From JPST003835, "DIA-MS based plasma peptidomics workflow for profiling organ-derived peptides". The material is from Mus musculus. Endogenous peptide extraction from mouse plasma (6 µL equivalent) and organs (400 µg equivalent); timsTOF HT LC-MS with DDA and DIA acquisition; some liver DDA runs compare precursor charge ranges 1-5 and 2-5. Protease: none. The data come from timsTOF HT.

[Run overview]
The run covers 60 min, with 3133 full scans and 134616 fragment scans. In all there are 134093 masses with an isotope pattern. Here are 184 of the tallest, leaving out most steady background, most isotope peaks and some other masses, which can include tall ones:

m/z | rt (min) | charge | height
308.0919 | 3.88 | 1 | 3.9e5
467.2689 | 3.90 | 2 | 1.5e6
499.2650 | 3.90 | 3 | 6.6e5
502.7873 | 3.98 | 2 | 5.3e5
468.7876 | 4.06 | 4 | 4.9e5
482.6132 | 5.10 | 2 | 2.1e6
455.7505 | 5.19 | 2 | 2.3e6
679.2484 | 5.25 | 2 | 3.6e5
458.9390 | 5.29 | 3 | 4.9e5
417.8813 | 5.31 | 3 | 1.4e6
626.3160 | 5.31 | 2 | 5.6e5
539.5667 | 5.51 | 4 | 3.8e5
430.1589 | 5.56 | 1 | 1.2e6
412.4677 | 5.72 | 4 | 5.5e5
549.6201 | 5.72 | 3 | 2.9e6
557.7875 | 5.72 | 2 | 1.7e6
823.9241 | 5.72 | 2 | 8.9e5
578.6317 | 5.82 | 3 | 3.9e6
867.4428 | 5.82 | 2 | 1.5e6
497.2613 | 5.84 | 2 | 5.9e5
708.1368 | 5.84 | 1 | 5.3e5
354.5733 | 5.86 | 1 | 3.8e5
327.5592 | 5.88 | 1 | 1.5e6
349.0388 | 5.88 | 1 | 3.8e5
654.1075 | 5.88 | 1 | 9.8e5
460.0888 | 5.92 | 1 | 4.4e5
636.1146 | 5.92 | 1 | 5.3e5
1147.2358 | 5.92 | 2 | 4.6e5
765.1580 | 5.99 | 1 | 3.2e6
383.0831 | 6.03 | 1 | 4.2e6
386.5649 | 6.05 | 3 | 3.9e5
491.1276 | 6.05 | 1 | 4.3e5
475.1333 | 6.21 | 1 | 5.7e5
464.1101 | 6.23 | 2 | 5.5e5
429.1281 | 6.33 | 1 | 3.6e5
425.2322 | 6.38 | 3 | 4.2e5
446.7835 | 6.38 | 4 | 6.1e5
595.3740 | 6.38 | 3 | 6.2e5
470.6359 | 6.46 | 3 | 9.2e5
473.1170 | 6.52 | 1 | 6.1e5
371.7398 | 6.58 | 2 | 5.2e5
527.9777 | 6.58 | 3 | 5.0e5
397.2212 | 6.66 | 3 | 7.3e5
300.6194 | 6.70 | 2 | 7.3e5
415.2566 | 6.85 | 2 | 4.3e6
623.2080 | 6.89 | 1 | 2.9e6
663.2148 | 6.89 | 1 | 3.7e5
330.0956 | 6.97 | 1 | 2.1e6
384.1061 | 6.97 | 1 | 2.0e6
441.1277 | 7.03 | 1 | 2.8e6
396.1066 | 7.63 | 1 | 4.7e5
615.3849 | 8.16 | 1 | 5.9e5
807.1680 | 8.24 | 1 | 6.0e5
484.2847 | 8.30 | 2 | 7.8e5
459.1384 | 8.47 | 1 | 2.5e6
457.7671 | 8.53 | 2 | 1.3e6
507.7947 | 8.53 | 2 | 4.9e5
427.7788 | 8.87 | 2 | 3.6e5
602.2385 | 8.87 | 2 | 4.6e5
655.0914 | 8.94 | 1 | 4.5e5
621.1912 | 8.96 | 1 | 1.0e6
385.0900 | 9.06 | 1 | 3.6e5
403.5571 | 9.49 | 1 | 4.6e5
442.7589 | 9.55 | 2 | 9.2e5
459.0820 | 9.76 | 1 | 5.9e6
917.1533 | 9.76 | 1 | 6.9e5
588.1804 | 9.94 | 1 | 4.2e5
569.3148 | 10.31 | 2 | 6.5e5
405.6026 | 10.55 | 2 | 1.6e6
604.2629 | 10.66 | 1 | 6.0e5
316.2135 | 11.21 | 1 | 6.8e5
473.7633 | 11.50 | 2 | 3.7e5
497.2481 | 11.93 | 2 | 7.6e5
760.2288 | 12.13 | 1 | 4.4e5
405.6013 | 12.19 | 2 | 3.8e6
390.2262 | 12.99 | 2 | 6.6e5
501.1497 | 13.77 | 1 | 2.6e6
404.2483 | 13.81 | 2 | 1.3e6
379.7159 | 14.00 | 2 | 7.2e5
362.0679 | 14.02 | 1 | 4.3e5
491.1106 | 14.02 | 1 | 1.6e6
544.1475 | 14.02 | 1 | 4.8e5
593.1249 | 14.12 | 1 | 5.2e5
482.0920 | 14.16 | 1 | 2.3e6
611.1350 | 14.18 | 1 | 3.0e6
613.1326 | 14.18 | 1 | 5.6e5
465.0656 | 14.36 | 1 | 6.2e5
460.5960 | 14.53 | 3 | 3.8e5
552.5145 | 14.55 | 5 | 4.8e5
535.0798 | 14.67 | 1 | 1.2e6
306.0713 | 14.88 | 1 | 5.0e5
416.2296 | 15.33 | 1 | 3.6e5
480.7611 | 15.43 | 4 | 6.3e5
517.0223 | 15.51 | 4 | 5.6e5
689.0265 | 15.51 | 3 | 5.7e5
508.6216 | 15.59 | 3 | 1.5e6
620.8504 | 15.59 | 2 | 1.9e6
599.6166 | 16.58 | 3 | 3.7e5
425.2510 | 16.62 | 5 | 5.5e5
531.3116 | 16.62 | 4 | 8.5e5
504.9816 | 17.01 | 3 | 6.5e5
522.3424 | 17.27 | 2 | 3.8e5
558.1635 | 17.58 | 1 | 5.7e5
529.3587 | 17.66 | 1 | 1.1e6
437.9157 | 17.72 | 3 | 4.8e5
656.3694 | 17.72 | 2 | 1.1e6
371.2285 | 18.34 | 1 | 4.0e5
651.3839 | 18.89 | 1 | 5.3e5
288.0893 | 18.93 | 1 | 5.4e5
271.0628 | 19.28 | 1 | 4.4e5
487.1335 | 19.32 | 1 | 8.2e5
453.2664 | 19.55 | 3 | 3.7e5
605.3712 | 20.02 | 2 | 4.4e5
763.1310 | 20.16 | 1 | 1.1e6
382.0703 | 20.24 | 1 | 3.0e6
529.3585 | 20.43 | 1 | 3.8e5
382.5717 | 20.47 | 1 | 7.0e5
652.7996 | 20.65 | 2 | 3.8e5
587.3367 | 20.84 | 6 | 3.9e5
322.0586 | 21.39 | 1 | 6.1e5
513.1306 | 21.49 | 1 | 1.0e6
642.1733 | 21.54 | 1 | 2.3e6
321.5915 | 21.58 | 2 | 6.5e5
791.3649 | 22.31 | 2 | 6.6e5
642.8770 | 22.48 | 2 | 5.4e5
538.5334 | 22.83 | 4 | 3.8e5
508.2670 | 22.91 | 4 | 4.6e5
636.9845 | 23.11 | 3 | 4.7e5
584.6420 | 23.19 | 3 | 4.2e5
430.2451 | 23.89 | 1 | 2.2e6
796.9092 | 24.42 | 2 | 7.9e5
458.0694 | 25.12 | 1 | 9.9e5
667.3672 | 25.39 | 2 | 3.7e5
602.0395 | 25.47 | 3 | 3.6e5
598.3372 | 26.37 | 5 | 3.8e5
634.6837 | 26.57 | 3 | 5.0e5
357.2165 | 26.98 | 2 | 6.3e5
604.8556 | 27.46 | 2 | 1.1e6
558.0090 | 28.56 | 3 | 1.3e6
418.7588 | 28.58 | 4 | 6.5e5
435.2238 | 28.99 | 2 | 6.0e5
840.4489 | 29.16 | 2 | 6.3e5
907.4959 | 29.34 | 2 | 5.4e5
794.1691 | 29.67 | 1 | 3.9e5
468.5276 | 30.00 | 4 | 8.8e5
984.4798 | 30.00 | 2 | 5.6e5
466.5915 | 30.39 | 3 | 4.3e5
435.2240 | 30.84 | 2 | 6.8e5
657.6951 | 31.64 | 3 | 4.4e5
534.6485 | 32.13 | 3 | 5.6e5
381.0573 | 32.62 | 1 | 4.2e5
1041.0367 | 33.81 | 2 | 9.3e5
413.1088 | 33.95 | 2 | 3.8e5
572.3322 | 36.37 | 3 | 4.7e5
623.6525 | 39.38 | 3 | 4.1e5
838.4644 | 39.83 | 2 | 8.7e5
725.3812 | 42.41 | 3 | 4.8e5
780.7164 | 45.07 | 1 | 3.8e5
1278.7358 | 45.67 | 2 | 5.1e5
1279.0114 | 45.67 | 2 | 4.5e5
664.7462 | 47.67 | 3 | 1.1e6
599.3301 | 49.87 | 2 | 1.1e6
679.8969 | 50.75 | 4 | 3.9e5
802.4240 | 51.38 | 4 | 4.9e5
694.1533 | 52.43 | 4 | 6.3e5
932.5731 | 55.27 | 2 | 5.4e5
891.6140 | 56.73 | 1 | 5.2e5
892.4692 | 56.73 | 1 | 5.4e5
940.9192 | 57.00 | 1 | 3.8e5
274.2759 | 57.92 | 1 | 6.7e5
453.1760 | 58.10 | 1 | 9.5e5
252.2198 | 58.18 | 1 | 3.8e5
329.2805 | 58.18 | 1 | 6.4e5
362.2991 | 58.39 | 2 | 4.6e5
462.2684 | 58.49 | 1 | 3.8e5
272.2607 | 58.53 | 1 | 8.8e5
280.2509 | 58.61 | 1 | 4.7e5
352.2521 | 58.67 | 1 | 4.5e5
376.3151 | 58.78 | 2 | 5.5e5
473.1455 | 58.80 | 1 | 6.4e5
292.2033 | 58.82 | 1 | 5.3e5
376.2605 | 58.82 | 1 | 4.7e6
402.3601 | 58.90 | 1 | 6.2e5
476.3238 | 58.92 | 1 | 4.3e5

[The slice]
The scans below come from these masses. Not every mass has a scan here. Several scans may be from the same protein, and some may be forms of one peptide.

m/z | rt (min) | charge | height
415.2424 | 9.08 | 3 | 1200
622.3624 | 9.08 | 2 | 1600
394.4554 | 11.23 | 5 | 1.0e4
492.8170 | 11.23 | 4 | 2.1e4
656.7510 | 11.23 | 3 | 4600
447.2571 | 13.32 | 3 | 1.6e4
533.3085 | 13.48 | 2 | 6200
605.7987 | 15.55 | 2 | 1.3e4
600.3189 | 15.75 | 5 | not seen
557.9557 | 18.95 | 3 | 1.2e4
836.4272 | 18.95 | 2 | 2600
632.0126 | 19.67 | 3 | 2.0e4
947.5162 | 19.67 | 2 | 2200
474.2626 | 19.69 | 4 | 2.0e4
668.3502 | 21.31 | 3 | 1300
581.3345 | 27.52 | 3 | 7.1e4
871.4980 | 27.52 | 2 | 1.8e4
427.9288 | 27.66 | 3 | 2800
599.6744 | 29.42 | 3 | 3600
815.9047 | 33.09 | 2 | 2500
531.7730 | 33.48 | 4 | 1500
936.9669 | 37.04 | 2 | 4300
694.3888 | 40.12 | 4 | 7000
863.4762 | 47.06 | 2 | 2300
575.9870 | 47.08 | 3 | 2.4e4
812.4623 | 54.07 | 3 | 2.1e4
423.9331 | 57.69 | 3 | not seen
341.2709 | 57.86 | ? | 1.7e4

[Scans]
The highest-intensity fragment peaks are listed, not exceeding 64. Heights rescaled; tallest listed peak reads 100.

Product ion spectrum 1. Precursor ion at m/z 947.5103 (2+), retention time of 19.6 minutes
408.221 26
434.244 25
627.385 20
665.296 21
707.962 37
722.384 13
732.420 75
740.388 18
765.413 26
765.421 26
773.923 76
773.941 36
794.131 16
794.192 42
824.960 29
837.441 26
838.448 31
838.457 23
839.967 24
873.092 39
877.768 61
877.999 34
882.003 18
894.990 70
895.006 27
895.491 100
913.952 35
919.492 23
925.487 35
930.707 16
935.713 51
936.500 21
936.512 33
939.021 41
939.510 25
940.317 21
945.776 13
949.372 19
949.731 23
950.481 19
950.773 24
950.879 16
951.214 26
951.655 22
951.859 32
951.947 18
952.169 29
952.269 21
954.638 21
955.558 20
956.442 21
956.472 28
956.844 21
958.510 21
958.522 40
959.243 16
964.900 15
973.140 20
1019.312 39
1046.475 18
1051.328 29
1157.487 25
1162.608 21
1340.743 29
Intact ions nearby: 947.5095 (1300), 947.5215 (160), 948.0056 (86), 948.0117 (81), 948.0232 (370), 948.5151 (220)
Labelled peaks: y6 732.420; y8 958.522; y12 1340.743; b6 722.384; b8 936.500; b10 1162.608; b13²⁺ 773.923; b14²⁺ 838.448; b15²⁺ 894.990; b8-NH3 919.492; b13-NH3²⁺ 765.413; int. PEQKKE 740.388; b15²⁺ M+1 895.491
Putative peptide: (ac)-AHRFPALTPEQKKELS
Chance of being right: 0.90

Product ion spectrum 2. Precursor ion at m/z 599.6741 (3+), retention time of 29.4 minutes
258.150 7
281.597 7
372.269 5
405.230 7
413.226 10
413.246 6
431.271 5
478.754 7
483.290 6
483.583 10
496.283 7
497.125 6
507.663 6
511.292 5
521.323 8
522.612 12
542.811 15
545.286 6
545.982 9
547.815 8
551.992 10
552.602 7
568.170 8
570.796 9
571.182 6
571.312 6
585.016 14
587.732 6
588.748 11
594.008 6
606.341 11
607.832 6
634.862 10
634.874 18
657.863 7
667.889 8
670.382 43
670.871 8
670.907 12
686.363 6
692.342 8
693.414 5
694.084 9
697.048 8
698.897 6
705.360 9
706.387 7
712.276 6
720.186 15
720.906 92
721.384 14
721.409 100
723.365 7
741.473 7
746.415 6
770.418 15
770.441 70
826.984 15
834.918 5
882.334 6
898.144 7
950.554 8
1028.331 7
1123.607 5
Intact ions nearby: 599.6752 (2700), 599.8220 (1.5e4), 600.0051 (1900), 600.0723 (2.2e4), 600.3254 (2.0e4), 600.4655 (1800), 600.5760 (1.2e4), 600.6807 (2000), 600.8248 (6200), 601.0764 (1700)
Labelled peaks: y10²⁺ 634.862; y11²⁺ 670.382; y12²⁺ 720.906; y13²⁺ 770.441; y14²⁺ 826.984; b3 258.150; b6-H2O 511.292; y12²⁺ M+1 721.409
Putative peptide: SGLVTAALYGRLYERK
Chance of being right: 0.90

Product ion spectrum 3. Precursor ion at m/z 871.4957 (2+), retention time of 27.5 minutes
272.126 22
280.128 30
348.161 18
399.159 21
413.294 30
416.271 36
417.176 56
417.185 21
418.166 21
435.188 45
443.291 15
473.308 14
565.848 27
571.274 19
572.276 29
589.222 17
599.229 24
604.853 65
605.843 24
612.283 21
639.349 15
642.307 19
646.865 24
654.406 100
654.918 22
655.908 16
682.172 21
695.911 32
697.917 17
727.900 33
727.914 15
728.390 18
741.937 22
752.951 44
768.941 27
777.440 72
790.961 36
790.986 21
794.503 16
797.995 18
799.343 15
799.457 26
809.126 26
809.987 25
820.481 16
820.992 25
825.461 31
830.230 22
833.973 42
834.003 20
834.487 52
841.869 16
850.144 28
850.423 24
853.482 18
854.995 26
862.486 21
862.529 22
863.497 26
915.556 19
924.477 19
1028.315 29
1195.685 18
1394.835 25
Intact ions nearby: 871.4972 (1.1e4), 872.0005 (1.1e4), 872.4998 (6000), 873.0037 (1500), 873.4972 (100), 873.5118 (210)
Labelled peaks: y5 473.308; y9 915.556; y13²⁺ 654.406; y14 1394.835; y14²⁺ 697.917; b3 348.161; b4 435.188; b14²⁺ 727.900; b15²⁺ 777.440; b16²⁺ 833.973; b4-H2O 417.176; b16-NH3²⁺ 825.461; precursor-H2O²⁺ 862.486; int. PSS 272.126
Putative peptide: YPSSPPVVNTVKGKVLG
Chance of being right: 0.90

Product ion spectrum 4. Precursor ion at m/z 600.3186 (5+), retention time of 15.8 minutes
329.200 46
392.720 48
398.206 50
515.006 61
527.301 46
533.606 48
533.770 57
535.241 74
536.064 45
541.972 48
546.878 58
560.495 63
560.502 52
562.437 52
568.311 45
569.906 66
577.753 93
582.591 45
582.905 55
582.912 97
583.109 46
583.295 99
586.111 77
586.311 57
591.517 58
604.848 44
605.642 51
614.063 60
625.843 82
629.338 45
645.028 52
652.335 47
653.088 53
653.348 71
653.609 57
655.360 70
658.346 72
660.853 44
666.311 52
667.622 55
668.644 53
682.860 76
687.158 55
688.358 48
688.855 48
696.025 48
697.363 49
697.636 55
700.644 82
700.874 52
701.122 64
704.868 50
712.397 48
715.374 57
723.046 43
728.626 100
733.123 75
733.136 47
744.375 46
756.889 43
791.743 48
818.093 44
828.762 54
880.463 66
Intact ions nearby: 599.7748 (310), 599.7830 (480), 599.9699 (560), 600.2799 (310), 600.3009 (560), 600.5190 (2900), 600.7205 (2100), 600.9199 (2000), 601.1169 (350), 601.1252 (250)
Labelled peaks: no assignments
Putative peptide: not identified

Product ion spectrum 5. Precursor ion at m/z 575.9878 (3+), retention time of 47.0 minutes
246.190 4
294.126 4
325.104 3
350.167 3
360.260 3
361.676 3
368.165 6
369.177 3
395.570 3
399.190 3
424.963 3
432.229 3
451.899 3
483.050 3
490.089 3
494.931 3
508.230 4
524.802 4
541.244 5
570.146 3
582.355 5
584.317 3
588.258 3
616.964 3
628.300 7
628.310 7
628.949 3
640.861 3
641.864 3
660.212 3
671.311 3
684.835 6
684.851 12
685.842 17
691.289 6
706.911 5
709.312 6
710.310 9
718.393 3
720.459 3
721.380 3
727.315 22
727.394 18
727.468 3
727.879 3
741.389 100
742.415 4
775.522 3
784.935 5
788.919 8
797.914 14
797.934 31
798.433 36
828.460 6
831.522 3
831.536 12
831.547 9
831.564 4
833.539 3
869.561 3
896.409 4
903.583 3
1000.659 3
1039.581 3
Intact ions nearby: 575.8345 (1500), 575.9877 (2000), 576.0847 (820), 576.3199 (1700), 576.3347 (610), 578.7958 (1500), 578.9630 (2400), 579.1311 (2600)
Labelled peaks: y7 831.547; b7 727.315; b12²⁺ 628.300; b13²⁺ 684.851; b14²⁺ 741.389; b15²⁺ 797.934; b7-H2O 709.312; b11-H2O²⁺ 541.244; b15-H2O²⁺ 788.919; b15²⁺ M+1 798.433
Putative peptide: AGWTHSSPAGFRLLLL
Chance of being right: 0.90

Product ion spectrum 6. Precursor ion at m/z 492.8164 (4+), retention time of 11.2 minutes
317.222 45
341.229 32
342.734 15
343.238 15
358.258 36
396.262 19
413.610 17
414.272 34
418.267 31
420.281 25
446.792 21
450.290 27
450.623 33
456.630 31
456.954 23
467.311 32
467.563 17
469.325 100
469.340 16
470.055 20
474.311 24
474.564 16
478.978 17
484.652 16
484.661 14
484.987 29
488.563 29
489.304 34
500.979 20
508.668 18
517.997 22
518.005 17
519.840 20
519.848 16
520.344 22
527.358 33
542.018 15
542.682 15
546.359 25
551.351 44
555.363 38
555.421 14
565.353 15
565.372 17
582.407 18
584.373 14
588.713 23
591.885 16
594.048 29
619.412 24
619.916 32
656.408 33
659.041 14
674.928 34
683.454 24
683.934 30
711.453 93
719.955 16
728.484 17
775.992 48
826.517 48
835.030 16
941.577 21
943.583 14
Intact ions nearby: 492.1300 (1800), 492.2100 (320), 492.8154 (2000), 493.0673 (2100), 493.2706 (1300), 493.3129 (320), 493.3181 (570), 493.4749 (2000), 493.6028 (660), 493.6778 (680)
Labelled peaks: y3 317.222; y4 418.267; y5 489.304; y11²⁺ 565.353; b3 341.229; b4 469.325; b5 582.407; b6 711.453; b7²⁺ 420.281; b9²⁺ 519.840; b10²⁺ 555.363; b11²⁺ 619.412; b12²⁺ 683.934; b14²⁺ 775.992; b15²⁺ 826.517; b15³⁺ 551.351; b16³⁺ 594.048; y6-H2O 584.373; b5-NH3 565.372; b8-H2O²⁺ 446.792; b10-H2O²⁺ 546.359; b12-H2O²⁺ 674.928; a6 683.454; precursor-NH3⁴⁺ 488.563; int. TKL 343.238; int. LATK 414.272; b9²⁺ M+1 520.344; b11²⁺ M+1 619.916
Putative peptide: RIAKLEKAKAKELATKLG
Chance of being right: 0.99

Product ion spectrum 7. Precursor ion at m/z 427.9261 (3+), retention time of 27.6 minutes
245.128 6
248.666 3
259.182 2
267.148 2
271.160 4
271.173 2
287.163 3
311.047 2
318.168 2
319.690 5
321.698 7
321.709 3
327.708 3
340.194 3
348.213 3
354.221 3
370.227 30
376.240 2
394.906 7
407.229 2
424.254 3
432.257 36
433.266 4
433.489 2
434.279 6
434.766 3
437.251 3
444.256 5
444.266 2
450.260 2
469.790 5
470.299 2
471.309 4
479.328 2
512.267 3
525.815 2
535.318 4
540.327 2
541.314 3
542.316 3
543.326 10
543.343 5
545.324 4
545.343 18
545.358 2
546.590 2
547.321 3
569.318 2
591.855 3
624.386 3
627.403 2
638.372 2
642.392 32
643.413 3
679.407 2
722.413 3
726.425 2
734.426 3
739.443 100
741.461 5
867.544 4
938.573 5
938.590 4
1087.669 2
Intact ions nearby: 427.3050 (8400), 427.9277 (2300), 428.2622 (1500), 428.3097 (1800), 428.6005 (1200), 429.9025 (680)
Labelled peaks: y4 432.257; y5 545.343; y6 642.392; y6²⁺ 321.698; y7 739.443; y7²⁺ 370.227; y8 867.544; y8²⁺ 434.279; y9 938.573; y9²⁺ 469.790; y11²⁺ 591.855; y11³⁺ 394.906; b5 543.326; y2-NH3 271.173; y6-H2O 624.386; y7-NH3 722.413; b11-H2O²⁺ 545.324; int. PF 245.128; int. PFAKP 541.314
Putative peptide: VPFAKPPLGSLR
Chance of being right: 0.99

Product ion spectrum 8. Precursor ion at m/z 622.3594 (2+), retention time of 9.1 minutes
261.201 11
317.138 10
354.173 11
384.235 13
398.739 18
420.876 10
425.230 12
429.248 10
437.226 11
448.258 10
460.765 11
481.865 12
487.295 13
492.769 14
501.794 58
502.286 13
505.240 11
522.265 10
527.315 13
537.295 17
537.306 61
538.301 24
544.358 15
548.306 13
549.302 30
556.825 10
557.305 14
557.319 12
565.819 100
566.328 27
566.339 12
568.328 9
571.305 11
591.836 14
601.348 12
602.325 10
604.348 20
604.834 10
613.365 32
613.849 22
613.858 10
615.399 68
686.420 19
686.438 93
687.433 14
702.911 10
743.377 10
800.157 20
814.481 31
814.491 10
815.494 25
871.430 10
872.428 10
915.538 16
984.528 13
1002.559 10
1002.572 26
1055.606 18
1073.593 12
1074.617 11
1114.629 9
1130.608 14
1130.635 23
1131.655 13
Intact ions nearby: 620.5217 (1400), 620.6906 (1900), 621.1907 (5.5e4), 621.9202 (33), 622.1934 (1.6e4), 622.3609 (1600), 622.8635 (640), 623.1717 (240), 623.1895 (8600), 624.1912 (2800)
Labelled peaks: y4 544.358; y5 615.399; y6 686.438; y7 814.491; y8 915.538; y9 1002.572; y9²⁺ 501.794; y10 1073.593; y10²⁺ 537.306; y11 1130.635; y11²⁺ 565.819; b10 984.528; b10²⁺ 492.769; b11²⁺ 549.302; y10-H2O 1055.606; y11-NH3²⁺ 557.305; precursor-H2O²⁺ 613.365; precursor-NH3²⁺ 613.849
Putative peptide: IGASTQAAQRLK
Chance of being right: 0.99

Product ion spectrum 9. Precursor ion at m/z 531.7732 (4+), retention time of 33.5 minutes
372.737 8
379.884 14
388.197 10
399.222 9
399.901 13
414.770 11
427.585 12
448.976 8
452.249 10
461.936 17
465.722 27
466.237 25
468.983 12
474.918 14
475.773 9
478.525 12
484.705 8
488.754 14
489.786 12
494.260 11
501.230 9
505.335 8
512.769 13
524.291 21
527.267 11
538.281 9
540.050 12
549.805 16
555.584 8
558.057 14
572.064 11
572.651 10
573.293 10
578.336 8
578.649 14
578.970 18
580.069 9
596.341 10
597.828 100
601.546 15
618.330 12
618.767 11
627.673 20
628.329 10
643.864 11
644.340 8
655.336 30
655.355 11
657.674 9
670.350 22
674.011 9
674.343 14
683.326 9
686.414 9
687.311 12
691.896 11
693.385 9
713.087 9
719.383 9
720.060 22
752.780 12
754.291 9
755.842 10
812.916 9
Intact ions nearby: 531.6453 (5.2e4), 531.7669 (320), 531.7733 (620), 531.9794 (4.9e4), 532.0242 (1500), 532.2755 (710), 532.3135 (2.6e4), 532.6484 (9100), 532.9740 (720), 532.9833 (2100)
Labelled peaks: y7²⁺ 475.773; y9²⁺ 597.828; y10²⁺ 655.336; y11²⁺ 719.383; y15³⁺ 670.350; b4 501.230; b5 687.311; b7²⁺ 465.722; precursor-H2O⁴⁺ 527.267
Putative peptide: DEKQWKDPFVFRPERF
Chance of being right: 0.90

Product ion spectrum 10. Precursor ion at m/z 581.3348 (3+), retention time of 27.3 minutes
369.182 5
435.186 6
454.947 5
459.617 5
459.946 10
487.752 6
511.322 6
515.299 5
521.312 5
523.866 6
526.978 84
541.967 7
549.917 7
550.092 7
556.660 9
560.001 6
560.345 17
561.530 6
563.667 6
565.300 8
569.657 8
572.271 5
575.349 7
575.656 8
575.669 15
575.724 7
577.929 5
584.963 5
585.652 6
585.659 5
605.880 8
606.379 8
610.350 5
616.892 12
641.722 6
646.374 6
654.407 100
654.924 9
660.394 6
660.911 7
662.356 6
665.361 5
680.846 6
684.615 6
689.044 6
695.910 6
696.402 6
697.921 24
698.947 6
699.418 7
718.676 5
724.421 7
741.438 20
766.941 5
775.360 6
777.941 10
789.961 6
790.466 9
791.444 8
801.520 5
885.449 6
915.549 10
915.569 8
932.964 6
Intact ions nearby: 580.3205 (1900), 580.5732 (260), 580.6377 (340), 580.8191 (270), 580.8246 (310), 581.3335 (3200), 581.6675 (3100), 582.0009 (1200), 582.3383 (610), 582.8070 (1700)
Same neutral mass as scan 3, at another charge and at about the same time. Shared peaks include scan 3's b4, y9, y13²⁺ and y14²⁺.
Labelled peaks: y8 801.520; y9 915.569; y12²⁺ 605.880; y13²⁺ 654.407; y14²⁺ 697.921; y15²⁺ 741.438; y16²⁺ 789.961; y16³⁺ 526.978; b4 435.186; precursor-NH3³⁺ 575.656; int. PSSPPV 565.300; y12²⁺ M+1 606.379; y16²⁺ M+1 790.466
Putative peptide: YPSSPPVVNTVKGKVLG
Chance of being right: 0.90

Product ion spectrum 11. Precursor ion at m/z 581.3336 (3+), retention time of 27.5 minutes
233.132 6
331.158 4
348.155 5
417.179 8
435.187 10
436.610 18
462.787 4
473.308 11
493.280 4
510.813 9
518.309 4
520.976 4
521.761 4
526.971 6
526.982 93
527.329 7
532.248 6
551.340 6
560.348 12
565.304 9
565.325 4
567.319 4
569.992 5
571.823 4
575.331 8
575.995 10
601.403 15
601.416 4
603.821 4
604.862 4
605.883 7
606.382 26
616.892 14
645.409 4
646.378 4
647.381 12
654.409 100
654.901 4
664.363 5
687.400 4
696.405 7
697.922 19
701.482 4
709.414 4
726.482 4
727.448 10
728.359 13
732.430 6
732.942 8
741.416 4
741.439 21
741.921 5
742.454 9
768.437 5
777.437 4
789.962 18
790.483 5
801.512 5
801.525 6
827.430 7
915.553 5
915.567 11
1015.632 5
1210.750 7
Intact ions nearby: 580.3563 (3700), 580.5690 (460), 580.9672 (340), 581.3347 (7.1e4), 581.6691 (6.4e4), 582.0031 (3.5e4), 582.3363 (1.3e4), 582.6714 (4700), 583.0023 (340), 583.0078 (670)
Same neutral mass as scan 3, at another charge and at about the same time. Shared peaks include scan 3's b3, b4, b15²⁺, y5, y9, y13²⁺ and y14²⁺.
Labelled peaks: y5 473.308; y6 601.403; y8 801.525; y9 915.567; y12 1210.750; y12²⁺ 605.883; y13²⁺ 654.409; y14²⁺ 697.922; y15²⁺ 741.439; y16²⁺ 789.962; y16³⁺ 526.982; b3 348.155; b4 435.187; b7 728.359; b8 827.430; b15²⁺ 777.437; y15-H2O²⁺ 732.430; b4-H2O 417.179; b15-H2O²⁺ 768.437; a2 233.132; precursor-H2O³⁺ 575.331
Putative peptide: YPSSPPVVNTVKGKVLG
Chance of being right: 0.99

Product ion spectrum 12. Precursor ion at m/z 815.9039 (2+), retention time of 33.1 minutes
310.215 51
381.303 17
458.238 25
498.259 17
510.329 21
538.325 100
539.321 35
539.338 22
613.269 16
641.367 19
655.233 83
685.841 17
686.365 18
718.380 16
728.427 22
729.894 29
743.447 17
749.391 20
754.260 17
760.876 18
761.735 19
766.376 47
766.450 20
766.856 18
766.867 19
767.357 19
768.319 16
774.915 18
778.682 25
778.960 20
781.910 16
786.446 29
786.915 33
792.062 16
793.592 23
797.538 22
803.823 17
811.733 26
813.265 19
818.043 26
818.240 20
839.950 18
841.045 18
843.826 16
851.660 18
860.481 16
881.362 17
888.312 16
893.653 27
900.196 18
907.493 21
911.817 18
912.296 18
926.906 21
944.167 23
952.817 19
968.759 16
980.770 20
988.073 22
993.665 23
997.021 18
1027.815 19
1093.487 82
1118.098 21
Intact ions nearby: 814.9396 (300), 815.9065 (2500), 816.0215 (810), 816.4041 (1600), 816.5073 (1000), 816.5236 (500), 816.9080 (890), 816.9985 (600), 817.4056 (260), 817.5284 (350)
Labelled peaks: y6 655.233; y7 768.319; y10 1093.487; y14²⁺ 766.376; b3 310.215; b5 538.325; b14²⁺ 749.391; a5 510.329
Putative peptide: VPIVEPEVLPDGDHD
Chance of being right: 0.90

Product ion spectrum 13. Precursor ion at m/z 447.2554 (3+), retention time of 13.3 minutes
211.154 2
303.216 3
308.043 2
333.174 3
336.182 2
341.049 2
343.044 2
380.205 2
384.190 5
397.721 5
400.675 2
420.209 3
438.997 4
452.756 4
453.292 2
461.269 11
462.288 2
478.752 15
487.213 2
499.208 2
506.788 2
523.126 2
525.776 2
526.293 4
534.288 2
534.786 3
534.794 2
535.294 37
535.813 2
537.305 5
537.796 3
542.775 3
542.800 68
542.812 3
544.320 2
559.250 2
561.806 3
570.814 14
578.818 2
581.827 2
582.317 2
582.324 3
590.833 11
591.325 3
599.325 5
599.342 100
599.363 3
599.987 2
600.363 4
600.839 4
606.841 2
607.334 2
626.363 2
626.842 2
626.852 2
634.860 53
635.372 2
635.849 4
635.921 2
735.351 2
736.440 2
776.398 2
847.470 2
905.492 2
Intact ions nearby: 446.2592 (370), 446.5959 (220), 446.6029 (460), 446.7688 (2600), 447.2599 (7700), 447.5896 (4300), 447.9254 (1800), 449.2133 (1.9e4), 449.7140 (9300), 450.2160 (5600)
Labelled peaks: y2 303.216; y7²⁺ 461.269; y8²⁺ 542.800; y9²⁺ 599.342; y10²⁺ 634.860; y7-NH3²⁺ 452.756; y8-NH3²⁺ 534.288; y9-NH3²⁺ 590.833; y8-NH3²⁺ M+1 534.794
Putative peptide: AALYGRLYERK
Chance of being right: 0.99

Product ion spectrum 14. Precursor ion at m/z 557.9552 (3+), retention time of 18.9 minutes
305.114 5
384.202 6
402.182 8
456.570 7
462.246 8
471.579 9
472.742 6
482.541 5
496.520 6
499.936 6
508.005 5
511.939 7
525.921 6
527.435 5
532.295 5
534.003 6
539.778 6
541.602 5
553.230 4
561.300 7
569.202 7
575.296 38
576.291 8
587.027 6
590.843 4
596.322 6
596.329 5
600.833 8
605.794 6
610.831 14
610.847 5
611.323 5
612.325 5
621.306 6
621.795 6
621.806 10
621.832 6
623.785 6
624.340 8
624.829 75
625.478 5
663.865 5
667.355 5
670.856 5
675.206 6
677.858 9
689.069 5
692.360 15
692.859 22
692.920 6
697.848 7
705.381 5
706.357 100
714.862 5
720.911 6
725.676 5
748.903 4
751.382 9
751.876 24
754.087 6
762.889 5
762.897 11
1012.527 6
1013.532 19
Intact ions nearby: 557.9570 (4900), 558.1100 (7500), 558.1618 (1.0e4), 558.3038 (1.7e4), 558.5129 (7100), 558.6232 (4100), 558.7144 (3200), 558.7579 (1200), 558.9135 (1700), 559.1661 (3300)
Labelled peaks: y10²⁺ 605.794; y12²⁺ 751.382; b9 1012.527; b10²⁺ 575.296; b11²⁺ 624.829; b12²⁺ 706.357; b13²⁺ 762.897; b12-NH3²⁺ 697.848
Putative peptide: AVYKALNDHHVYLE
Chance of being right: 0.99

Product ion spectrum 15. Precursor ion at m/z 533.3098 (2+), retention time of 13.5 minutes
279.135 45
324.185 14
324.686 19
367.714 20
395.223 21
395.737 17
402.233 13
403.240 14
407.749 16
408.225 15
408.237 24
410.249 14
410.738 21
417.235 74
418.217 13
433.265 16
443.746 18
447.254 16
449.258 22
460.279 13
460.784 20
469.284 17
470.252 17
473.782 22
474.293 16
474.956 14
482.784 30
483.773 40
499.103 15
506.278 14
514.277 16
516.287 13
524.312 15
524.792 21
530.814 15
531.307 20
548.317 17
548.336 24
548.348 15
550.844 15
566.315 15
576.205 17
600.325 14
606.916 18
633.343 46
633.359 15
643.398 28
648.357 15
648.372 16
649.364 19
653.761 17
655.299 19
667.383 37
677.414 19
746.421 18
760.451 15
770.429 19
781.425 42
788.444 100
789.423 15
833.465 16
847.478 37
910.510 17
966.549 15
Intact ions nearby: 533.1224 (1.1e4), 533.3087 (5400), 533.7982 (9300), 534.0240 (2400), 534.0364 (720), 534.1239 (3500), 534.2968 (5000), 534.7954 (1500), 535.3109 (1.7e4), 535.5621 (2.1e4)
Labelled peaks: y4 433.265; y6 667.383; y7 781.425; y9 966.549; y9²⁺ 483.773; b6 633.343; b7 746.421; b8 833.465; b8²⁺ 417.235; b9²⁺ 473.782; y6-H2O 649.364; b8-H2O²⁺ 408.225; precursor-NH3²⁺ 524.792; int. PHLSL 548.317
Putative peptide: VGKNPHLSLT
Chance of being right: 0.99

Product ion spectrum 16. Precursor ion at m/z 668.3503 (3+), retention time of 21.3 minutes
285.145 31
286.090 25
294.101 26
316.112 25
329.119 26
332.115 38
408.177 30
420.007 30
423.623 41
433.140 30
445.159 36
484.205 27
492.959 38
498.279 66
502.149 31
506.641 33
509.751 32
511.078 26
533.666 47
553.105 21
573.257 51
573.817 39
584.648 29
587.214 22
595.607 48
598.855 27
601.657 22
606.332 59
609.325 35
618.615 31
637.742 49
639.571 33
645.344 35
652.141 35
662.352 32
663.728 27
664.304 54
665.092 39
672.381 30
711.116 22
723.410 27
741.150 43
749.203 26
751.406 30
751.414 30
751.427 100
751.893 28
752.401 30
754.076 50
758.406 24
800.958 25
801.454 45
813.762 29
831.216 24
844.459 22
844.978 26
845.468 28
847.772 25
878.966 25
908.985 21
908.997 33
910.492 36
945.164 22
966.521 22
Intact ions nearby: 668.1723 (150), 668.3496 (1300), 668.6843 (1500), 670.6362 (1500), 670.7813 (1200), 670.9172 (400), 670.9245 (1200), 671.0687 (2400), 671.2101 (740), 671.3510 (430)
Labelled peaks: y11²⁺ 672.381; y13²⁺ 751.414; y14²⁺ 800.958; y15²⁺ 844.459; y16²⁺ 908.985; y17²⁺ 966.521; b3 316.112; b16²⁺ 878.966; b5-H2O 484.205; precursor-H2O³⁺ 662.352; y14²⁺ M+1 801.454
Putative peptide: ADESVGTMGNRLQRIKVE
Chance of being right: 0.90

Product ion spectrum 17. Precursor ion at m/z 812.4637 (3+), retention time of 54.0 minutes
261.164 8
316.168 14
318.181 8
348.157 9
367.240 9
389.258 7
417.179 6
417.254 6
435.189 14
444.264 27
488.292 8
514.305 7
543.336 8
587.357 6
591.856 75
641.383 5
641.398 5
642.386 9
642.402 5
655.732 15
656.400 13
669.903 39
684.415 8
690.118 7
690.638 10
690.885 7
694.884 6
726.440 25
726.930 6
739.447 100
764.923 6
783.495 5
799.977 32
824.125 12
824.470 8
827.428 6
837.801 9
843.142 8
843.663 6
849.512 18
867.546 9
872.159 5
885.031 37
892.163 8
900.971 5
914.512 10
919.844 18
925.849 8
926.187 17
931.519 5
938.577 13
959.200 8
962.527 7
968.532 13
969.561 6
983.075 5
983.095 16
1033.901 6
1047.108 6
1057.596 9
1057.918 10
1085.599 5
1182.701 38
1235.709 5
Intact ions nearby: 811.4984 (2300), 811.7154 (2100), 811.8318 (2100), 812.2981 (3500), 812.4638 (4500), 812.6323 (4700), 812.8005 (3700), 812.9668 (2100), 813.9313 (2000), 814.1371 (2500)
Compared with scan 7, this peptide measures about 1153.61 Da heavier. Shared peaks include scan 7's y6, y7, y8, y9 and y11²⁺.
Labelled peaks: y6 642.386; y7 739.447; y8 867.546; y9 938.577; y10²⁺ 543.336; y11 1182.701; y11²⁺ 591.856; y12²⁺ 641.383; y13²⁺ 669.903; y14²⁺ 726.440; y15²⁺ 799.977; y16²⁺ 849.512; y17²⁺ 885.031; y19²⁺ 983.095; int. PFA 316.168; int. AVF 318.181; int. VAVF 417.254; int. PFAK 444.264; int. PVAVF 514.305
Putative peptide: GFEHPVAVFLGVPFAKPPLGSLR
Chance of being right: 0.99

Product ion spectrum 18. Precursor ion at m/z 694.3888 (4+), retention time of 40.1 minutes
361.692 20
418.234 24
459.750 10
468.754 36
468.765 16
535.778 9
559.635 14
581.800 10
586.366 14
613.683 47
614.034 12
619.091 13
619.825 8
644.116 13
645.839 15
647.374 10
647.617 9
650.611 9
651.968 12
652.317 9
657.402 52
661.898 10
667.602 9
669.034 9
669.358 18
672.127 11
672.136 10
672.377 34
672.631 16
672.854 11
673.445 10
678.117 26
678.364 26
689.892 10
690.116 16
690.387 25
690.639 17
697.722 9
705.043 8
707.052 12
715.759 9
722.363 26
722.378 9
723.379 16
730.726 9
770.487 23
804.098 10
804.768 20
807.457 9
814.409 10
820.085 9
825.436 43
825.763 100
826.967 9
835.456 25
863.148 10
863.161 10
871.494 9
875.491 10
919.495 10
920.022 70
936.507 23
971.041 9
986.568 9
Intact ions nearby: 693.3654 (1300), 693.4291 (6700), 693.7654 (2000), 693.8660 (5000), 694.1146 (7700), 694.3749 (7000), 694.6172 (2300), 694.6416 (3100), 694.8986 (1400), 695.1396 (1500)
Labelled peaks: y5 586.366; y6 657.402; y7 770.487; y9 986.568; y15²⁺ 871.494; y16²⁺ 920.022; y16³⁺ 613.683; y17³⁺ 647.374; b6 722.378; b6²⁺ 361.692; b7 835.456; b7²⁺ 418.234; b8 936.507; b8²⁺ 468.754; b10²⁺ 581.800; b11²⁺ 645.839; b17³⁺ 669.034; b8-NH3 919.495; b8-H2O²⁺ 459.750; precursor-H2O⁴⁺ 689.892
Putative peptide: (ac)-AHRFPALTPEQKKELSEIAQRIVA
Chance of being right: 0.90

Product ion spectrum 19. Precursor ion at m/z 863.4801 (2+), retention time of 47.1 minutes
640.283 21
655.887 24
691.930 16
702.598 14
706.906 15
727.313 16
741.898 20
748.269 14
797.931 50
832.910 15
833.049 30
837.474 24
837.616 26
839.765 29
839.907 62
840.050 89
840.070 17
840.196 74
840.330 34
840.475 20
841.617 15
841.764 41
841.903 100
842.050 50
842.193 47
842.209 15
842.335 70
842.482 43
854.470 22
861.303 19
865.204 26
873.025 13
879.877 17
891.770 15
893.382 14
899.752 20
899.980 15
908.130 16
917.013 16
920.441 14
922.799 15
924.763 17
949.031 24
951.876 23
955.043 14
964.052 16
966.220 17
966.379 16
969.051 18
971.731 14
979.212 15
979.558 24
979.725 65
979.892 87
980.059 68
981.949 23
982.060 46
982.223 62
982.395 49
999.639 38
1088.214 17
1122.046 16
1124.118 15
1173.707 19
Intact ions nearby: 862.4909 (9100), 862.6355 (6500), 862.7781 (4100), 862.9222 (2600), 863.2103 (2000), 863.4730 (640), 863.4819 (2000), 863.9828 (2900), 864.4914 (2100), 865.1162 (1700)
Labelled peaks: y9 999.639; y11 1173.707; y12²⁺ 655.887; b6 640.283; b7 727.313; b15²⁺ 797.931; precursor-H2O²⁺ 854.470
Putative peptide: AGWTHSSPAGFRLLLL
Chance of being right: 0.90

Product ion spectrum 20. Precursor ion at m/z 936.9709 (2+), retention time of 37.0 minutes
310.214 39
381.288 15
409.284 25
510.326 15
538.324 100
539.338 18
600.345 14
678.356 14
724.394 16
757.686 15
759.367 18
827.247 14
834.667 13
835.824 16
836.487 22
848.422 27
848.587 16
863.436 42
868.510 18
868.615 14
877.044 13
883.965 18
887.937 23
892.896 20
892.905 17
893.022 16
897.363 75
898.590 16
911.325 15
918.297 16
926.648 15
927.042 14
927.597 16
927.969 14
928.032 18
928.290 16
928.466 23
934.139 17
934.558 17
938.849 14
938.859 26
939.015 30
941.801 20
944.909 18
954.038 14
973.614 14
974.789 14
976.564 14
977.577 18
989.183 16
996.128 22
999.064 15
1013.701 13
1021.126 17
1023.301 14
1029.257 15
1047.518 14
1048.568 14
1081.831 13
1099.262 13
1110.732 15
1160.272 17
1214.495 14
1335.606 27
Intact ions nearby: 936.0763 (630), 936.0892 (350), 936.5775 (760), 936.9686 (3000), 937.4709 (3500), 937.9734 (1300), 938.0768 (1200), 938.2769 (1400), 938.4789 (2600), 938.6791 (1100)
Compared with scan 12, this peptide measures about 242.13 Da heavier. The peaks in common include scan 12's b3 and b5. Shifted by that mass: scan 12's y6 to 897.363 (y8 here), y10 to 1335.606 (y12 here).
Labelled peaks: y8 897.363; y12 1335.606; b3 310.214; b4 409.284; b5 538.324; b9 976.564; b16²⁺ 863.436; a4 381.288; a5 510.326; precursor-H2O²⁺ 927.969; precursor-NH3²⁺ 928.466
Putative peptide: VPIVEPEVLPDGDHDLE
Chance of being right: 0.90

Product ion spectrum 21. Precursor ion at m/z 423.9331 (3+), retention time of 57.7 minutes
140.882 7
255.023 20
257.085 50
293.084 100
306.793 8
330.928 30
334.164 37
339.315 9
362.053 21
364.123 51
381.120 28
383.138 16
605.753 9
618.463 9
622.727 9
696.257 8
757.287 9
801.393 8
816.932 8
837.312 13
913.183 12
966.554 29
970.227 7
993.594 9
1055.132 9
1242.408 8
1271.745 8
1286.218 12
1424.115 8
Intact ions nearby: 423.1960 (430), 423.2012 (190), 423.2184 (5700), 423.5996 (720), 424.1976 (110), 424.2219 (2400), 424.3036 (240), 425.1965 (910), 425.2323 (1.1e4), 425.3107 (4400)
Labelled peaks: no assignments
Putative peptide: none found

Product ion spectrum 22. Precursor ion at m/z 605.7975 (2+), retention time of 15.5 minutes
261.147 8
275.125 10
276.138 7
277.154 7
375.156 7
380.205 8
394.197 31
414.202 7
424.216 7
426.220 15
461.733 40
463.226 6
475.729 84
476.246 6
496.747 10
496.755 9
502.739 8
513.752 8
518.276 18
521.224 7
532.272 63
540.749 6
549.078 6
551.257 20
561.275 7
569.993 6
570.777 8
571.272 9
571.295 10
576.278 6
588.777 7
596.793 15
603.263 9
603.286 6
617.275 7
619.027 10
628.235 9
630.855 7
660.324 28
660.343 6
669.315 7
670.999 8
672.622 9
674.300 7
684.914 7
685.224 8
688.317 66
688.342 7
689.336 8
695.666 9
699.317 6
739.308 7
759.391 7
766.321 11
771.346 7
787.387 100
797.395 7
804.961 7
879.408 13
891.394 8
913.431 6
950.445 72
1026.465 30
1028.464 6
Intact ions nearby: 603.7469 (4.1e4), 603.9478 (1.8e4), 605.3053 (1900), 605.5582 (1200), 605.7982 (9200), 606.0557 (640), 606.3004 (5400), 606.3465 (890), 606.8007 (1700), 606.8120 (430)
Against scan 14, the neutral mass is about 461.26 Da lighter. Shifted by that mass, divided by the ion's charge: that scan's b9 to 551.257 (b5 here), b11²⁺ to 394.197 (b7²⁺ here), b12²⁺ to 475.729 (b8²⁺ here), b13²⁺ to 532.272 (b9²⁺ here).
Labelled peaks: y2 261.147; y3 424.216; y5 660.343; y6 797.395; y8 1026.465; b4 414.202; b5 551.257; b5²⁺ 276.138; b6 688.317; b7 787.387; b7²⁺ 394.197; b8 950.445; b8²⁺ 475.729; b9²⁺ 532.272; y9-H2O²⁺ 561.275; a6 660.324; a7 759.391; precursor-H2O²⁺ 596.793; int. HH 275.125; int. YL 277.154
Putative peptide: ALNDHHVYLE
Chance of being right: 0.99

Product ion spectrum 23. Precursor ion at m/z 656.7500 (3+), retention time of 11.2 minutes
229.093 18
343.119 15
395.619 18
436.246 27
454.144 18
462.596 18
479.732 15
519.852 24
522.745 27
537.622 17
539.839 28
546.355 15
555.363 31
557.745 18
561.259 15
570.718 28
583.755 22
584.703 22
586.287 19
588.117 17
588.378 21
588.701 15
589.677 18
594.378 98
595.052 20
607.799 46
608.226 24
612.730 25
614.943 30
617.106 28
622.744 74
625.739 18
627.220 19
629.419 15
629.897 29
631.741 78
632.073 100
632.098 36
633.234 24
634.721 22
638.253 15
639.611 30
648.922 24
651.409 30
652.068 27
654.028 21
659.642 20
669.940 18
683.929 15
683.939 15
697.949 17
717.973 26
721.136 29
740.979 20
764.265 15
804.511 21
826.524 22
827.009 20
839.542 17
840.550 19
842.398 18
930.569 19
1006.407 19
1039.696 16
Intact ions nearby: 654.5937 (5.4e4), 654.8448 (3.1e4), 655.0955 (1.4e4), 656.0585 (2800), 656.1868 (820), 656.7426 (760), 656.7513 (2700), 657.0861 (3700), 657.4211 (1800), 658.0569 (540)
The same neutral mass as scan 6, at another charge and at about the same time. The peaks in common include that scan's b9²⁺, b10²⁺, b12²⁺ and b15²⁺.
Labelled peaks: y9 930.569; b7 839.542; b9²⁺ 519.852; b10²⁺ 555.363; b12²⁺ 683.929; b15²⁺ 826.524; b10-H2O²⁺ 546.355
Putative peptide: RIAKLEKAKAKELATKLG
Chance of being right: 0.90

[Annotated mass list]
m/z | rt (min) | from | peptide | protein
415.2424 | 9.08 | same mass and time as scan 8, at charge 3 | IGASTQAAQRLK | Ces1d
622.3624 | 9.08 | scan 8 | IGASTQAAQRLK | Ces1d
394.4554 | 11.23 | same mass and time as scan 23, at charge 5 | RIAKLEKAKAKELATKLG | Rpl7a
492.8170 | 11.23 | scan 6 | RIAKLEKAKAKELATKLG | Rpl7a
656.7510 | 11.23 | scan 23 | RIAKLEKAKAKELATKLG | Rpl7a
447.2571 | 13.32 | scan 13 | AALYGRLYERK | Btd
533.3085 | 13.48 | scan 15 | VGKNPHLSLT | Cyp1a2 (or a close relative)
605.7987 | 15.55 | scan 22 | ALNDHHVYLE | Aldob
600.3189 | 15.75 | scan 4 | unassigned | -
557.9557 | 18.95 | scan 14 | AVYKALNDHHVYLE | Aldob
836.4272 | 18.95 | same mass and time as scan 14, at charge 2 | AVYKALNDHHVYLE | Aldob
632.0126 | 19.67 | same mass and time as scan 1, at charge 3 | (ac)-AHRFPALTPEQKKELS | Aldob
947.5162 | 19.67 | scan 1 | (ac)-AHRFPALTPEQKKELS | Aldob
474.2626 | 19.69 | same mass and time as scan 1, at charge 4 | (ac)-AHRFPALTPEQKKELS | Aldob
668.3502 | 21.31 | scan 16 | ADESVGTMGNRLQRIKVE | Aldob
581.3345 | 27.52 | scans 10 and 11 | YPSSPPVVNTVKGKVLG | Ces1d
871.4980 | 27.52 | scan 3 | YPSSPPVVNTVKGKVLG | Ces1d
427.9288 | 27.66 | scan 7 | VPFAKPPLGSLR | Ces1d (or a close relative)
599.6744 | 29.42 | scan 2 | SGLVTAALYGRLYERK | Btd
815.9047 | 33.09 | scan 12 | VPIVEPEVLPDGDHD | Aldob
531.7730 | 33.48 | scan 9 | DEKQWKDPFVFRPERF | Cyp1a2
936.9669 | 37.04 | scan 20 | VPIVEPEVLPDGDHDLE | Aldob
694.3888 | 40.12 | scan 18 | (ac)-AHRFPALTPEQKKELSEIAQRIVA | Aldob
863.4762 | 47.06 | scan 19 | AGWTHSSPAGFRLLLL | Nudt19
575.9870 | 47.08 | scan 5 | AGWTHSSPAGFRLLLL | Nudt19
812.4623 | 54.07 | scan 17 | GFEHPVAVFLGVPFAKPPLGSLR | a variant or close relative of Ces1d
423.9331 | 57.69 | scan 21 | unassigned | -
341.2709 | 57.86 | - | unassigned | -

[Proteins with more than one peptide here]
- Scans 1, 12, 14, 16, 18, 20 and 22: 7 peptides of Fructose-bisphosphate aldolase B (Aldob, Q91Y97). These scans cover residues 2-25, 33-50, 184-200 and 212-225 of its 364 residues.
- Scans 2 and 13: 2 peptides of Biotinidase (Btd, Q8CIF4). These scans cover residues 505-520 of its 520 residues.
- Scans 3, 7, 8, 10, 11 and 17: 4 peptides of Carboxylesterase 1D (Ces1d, Q8VCT4) or of its close relatives.
- Scans 9 and 15: 2 peptides of Cytochrome P450 1A2 (Cyp1a2, P00186). These scans cover residues 56-65 and 415-430 of its 513 residues. 1 of the peptides could also come from a close relative.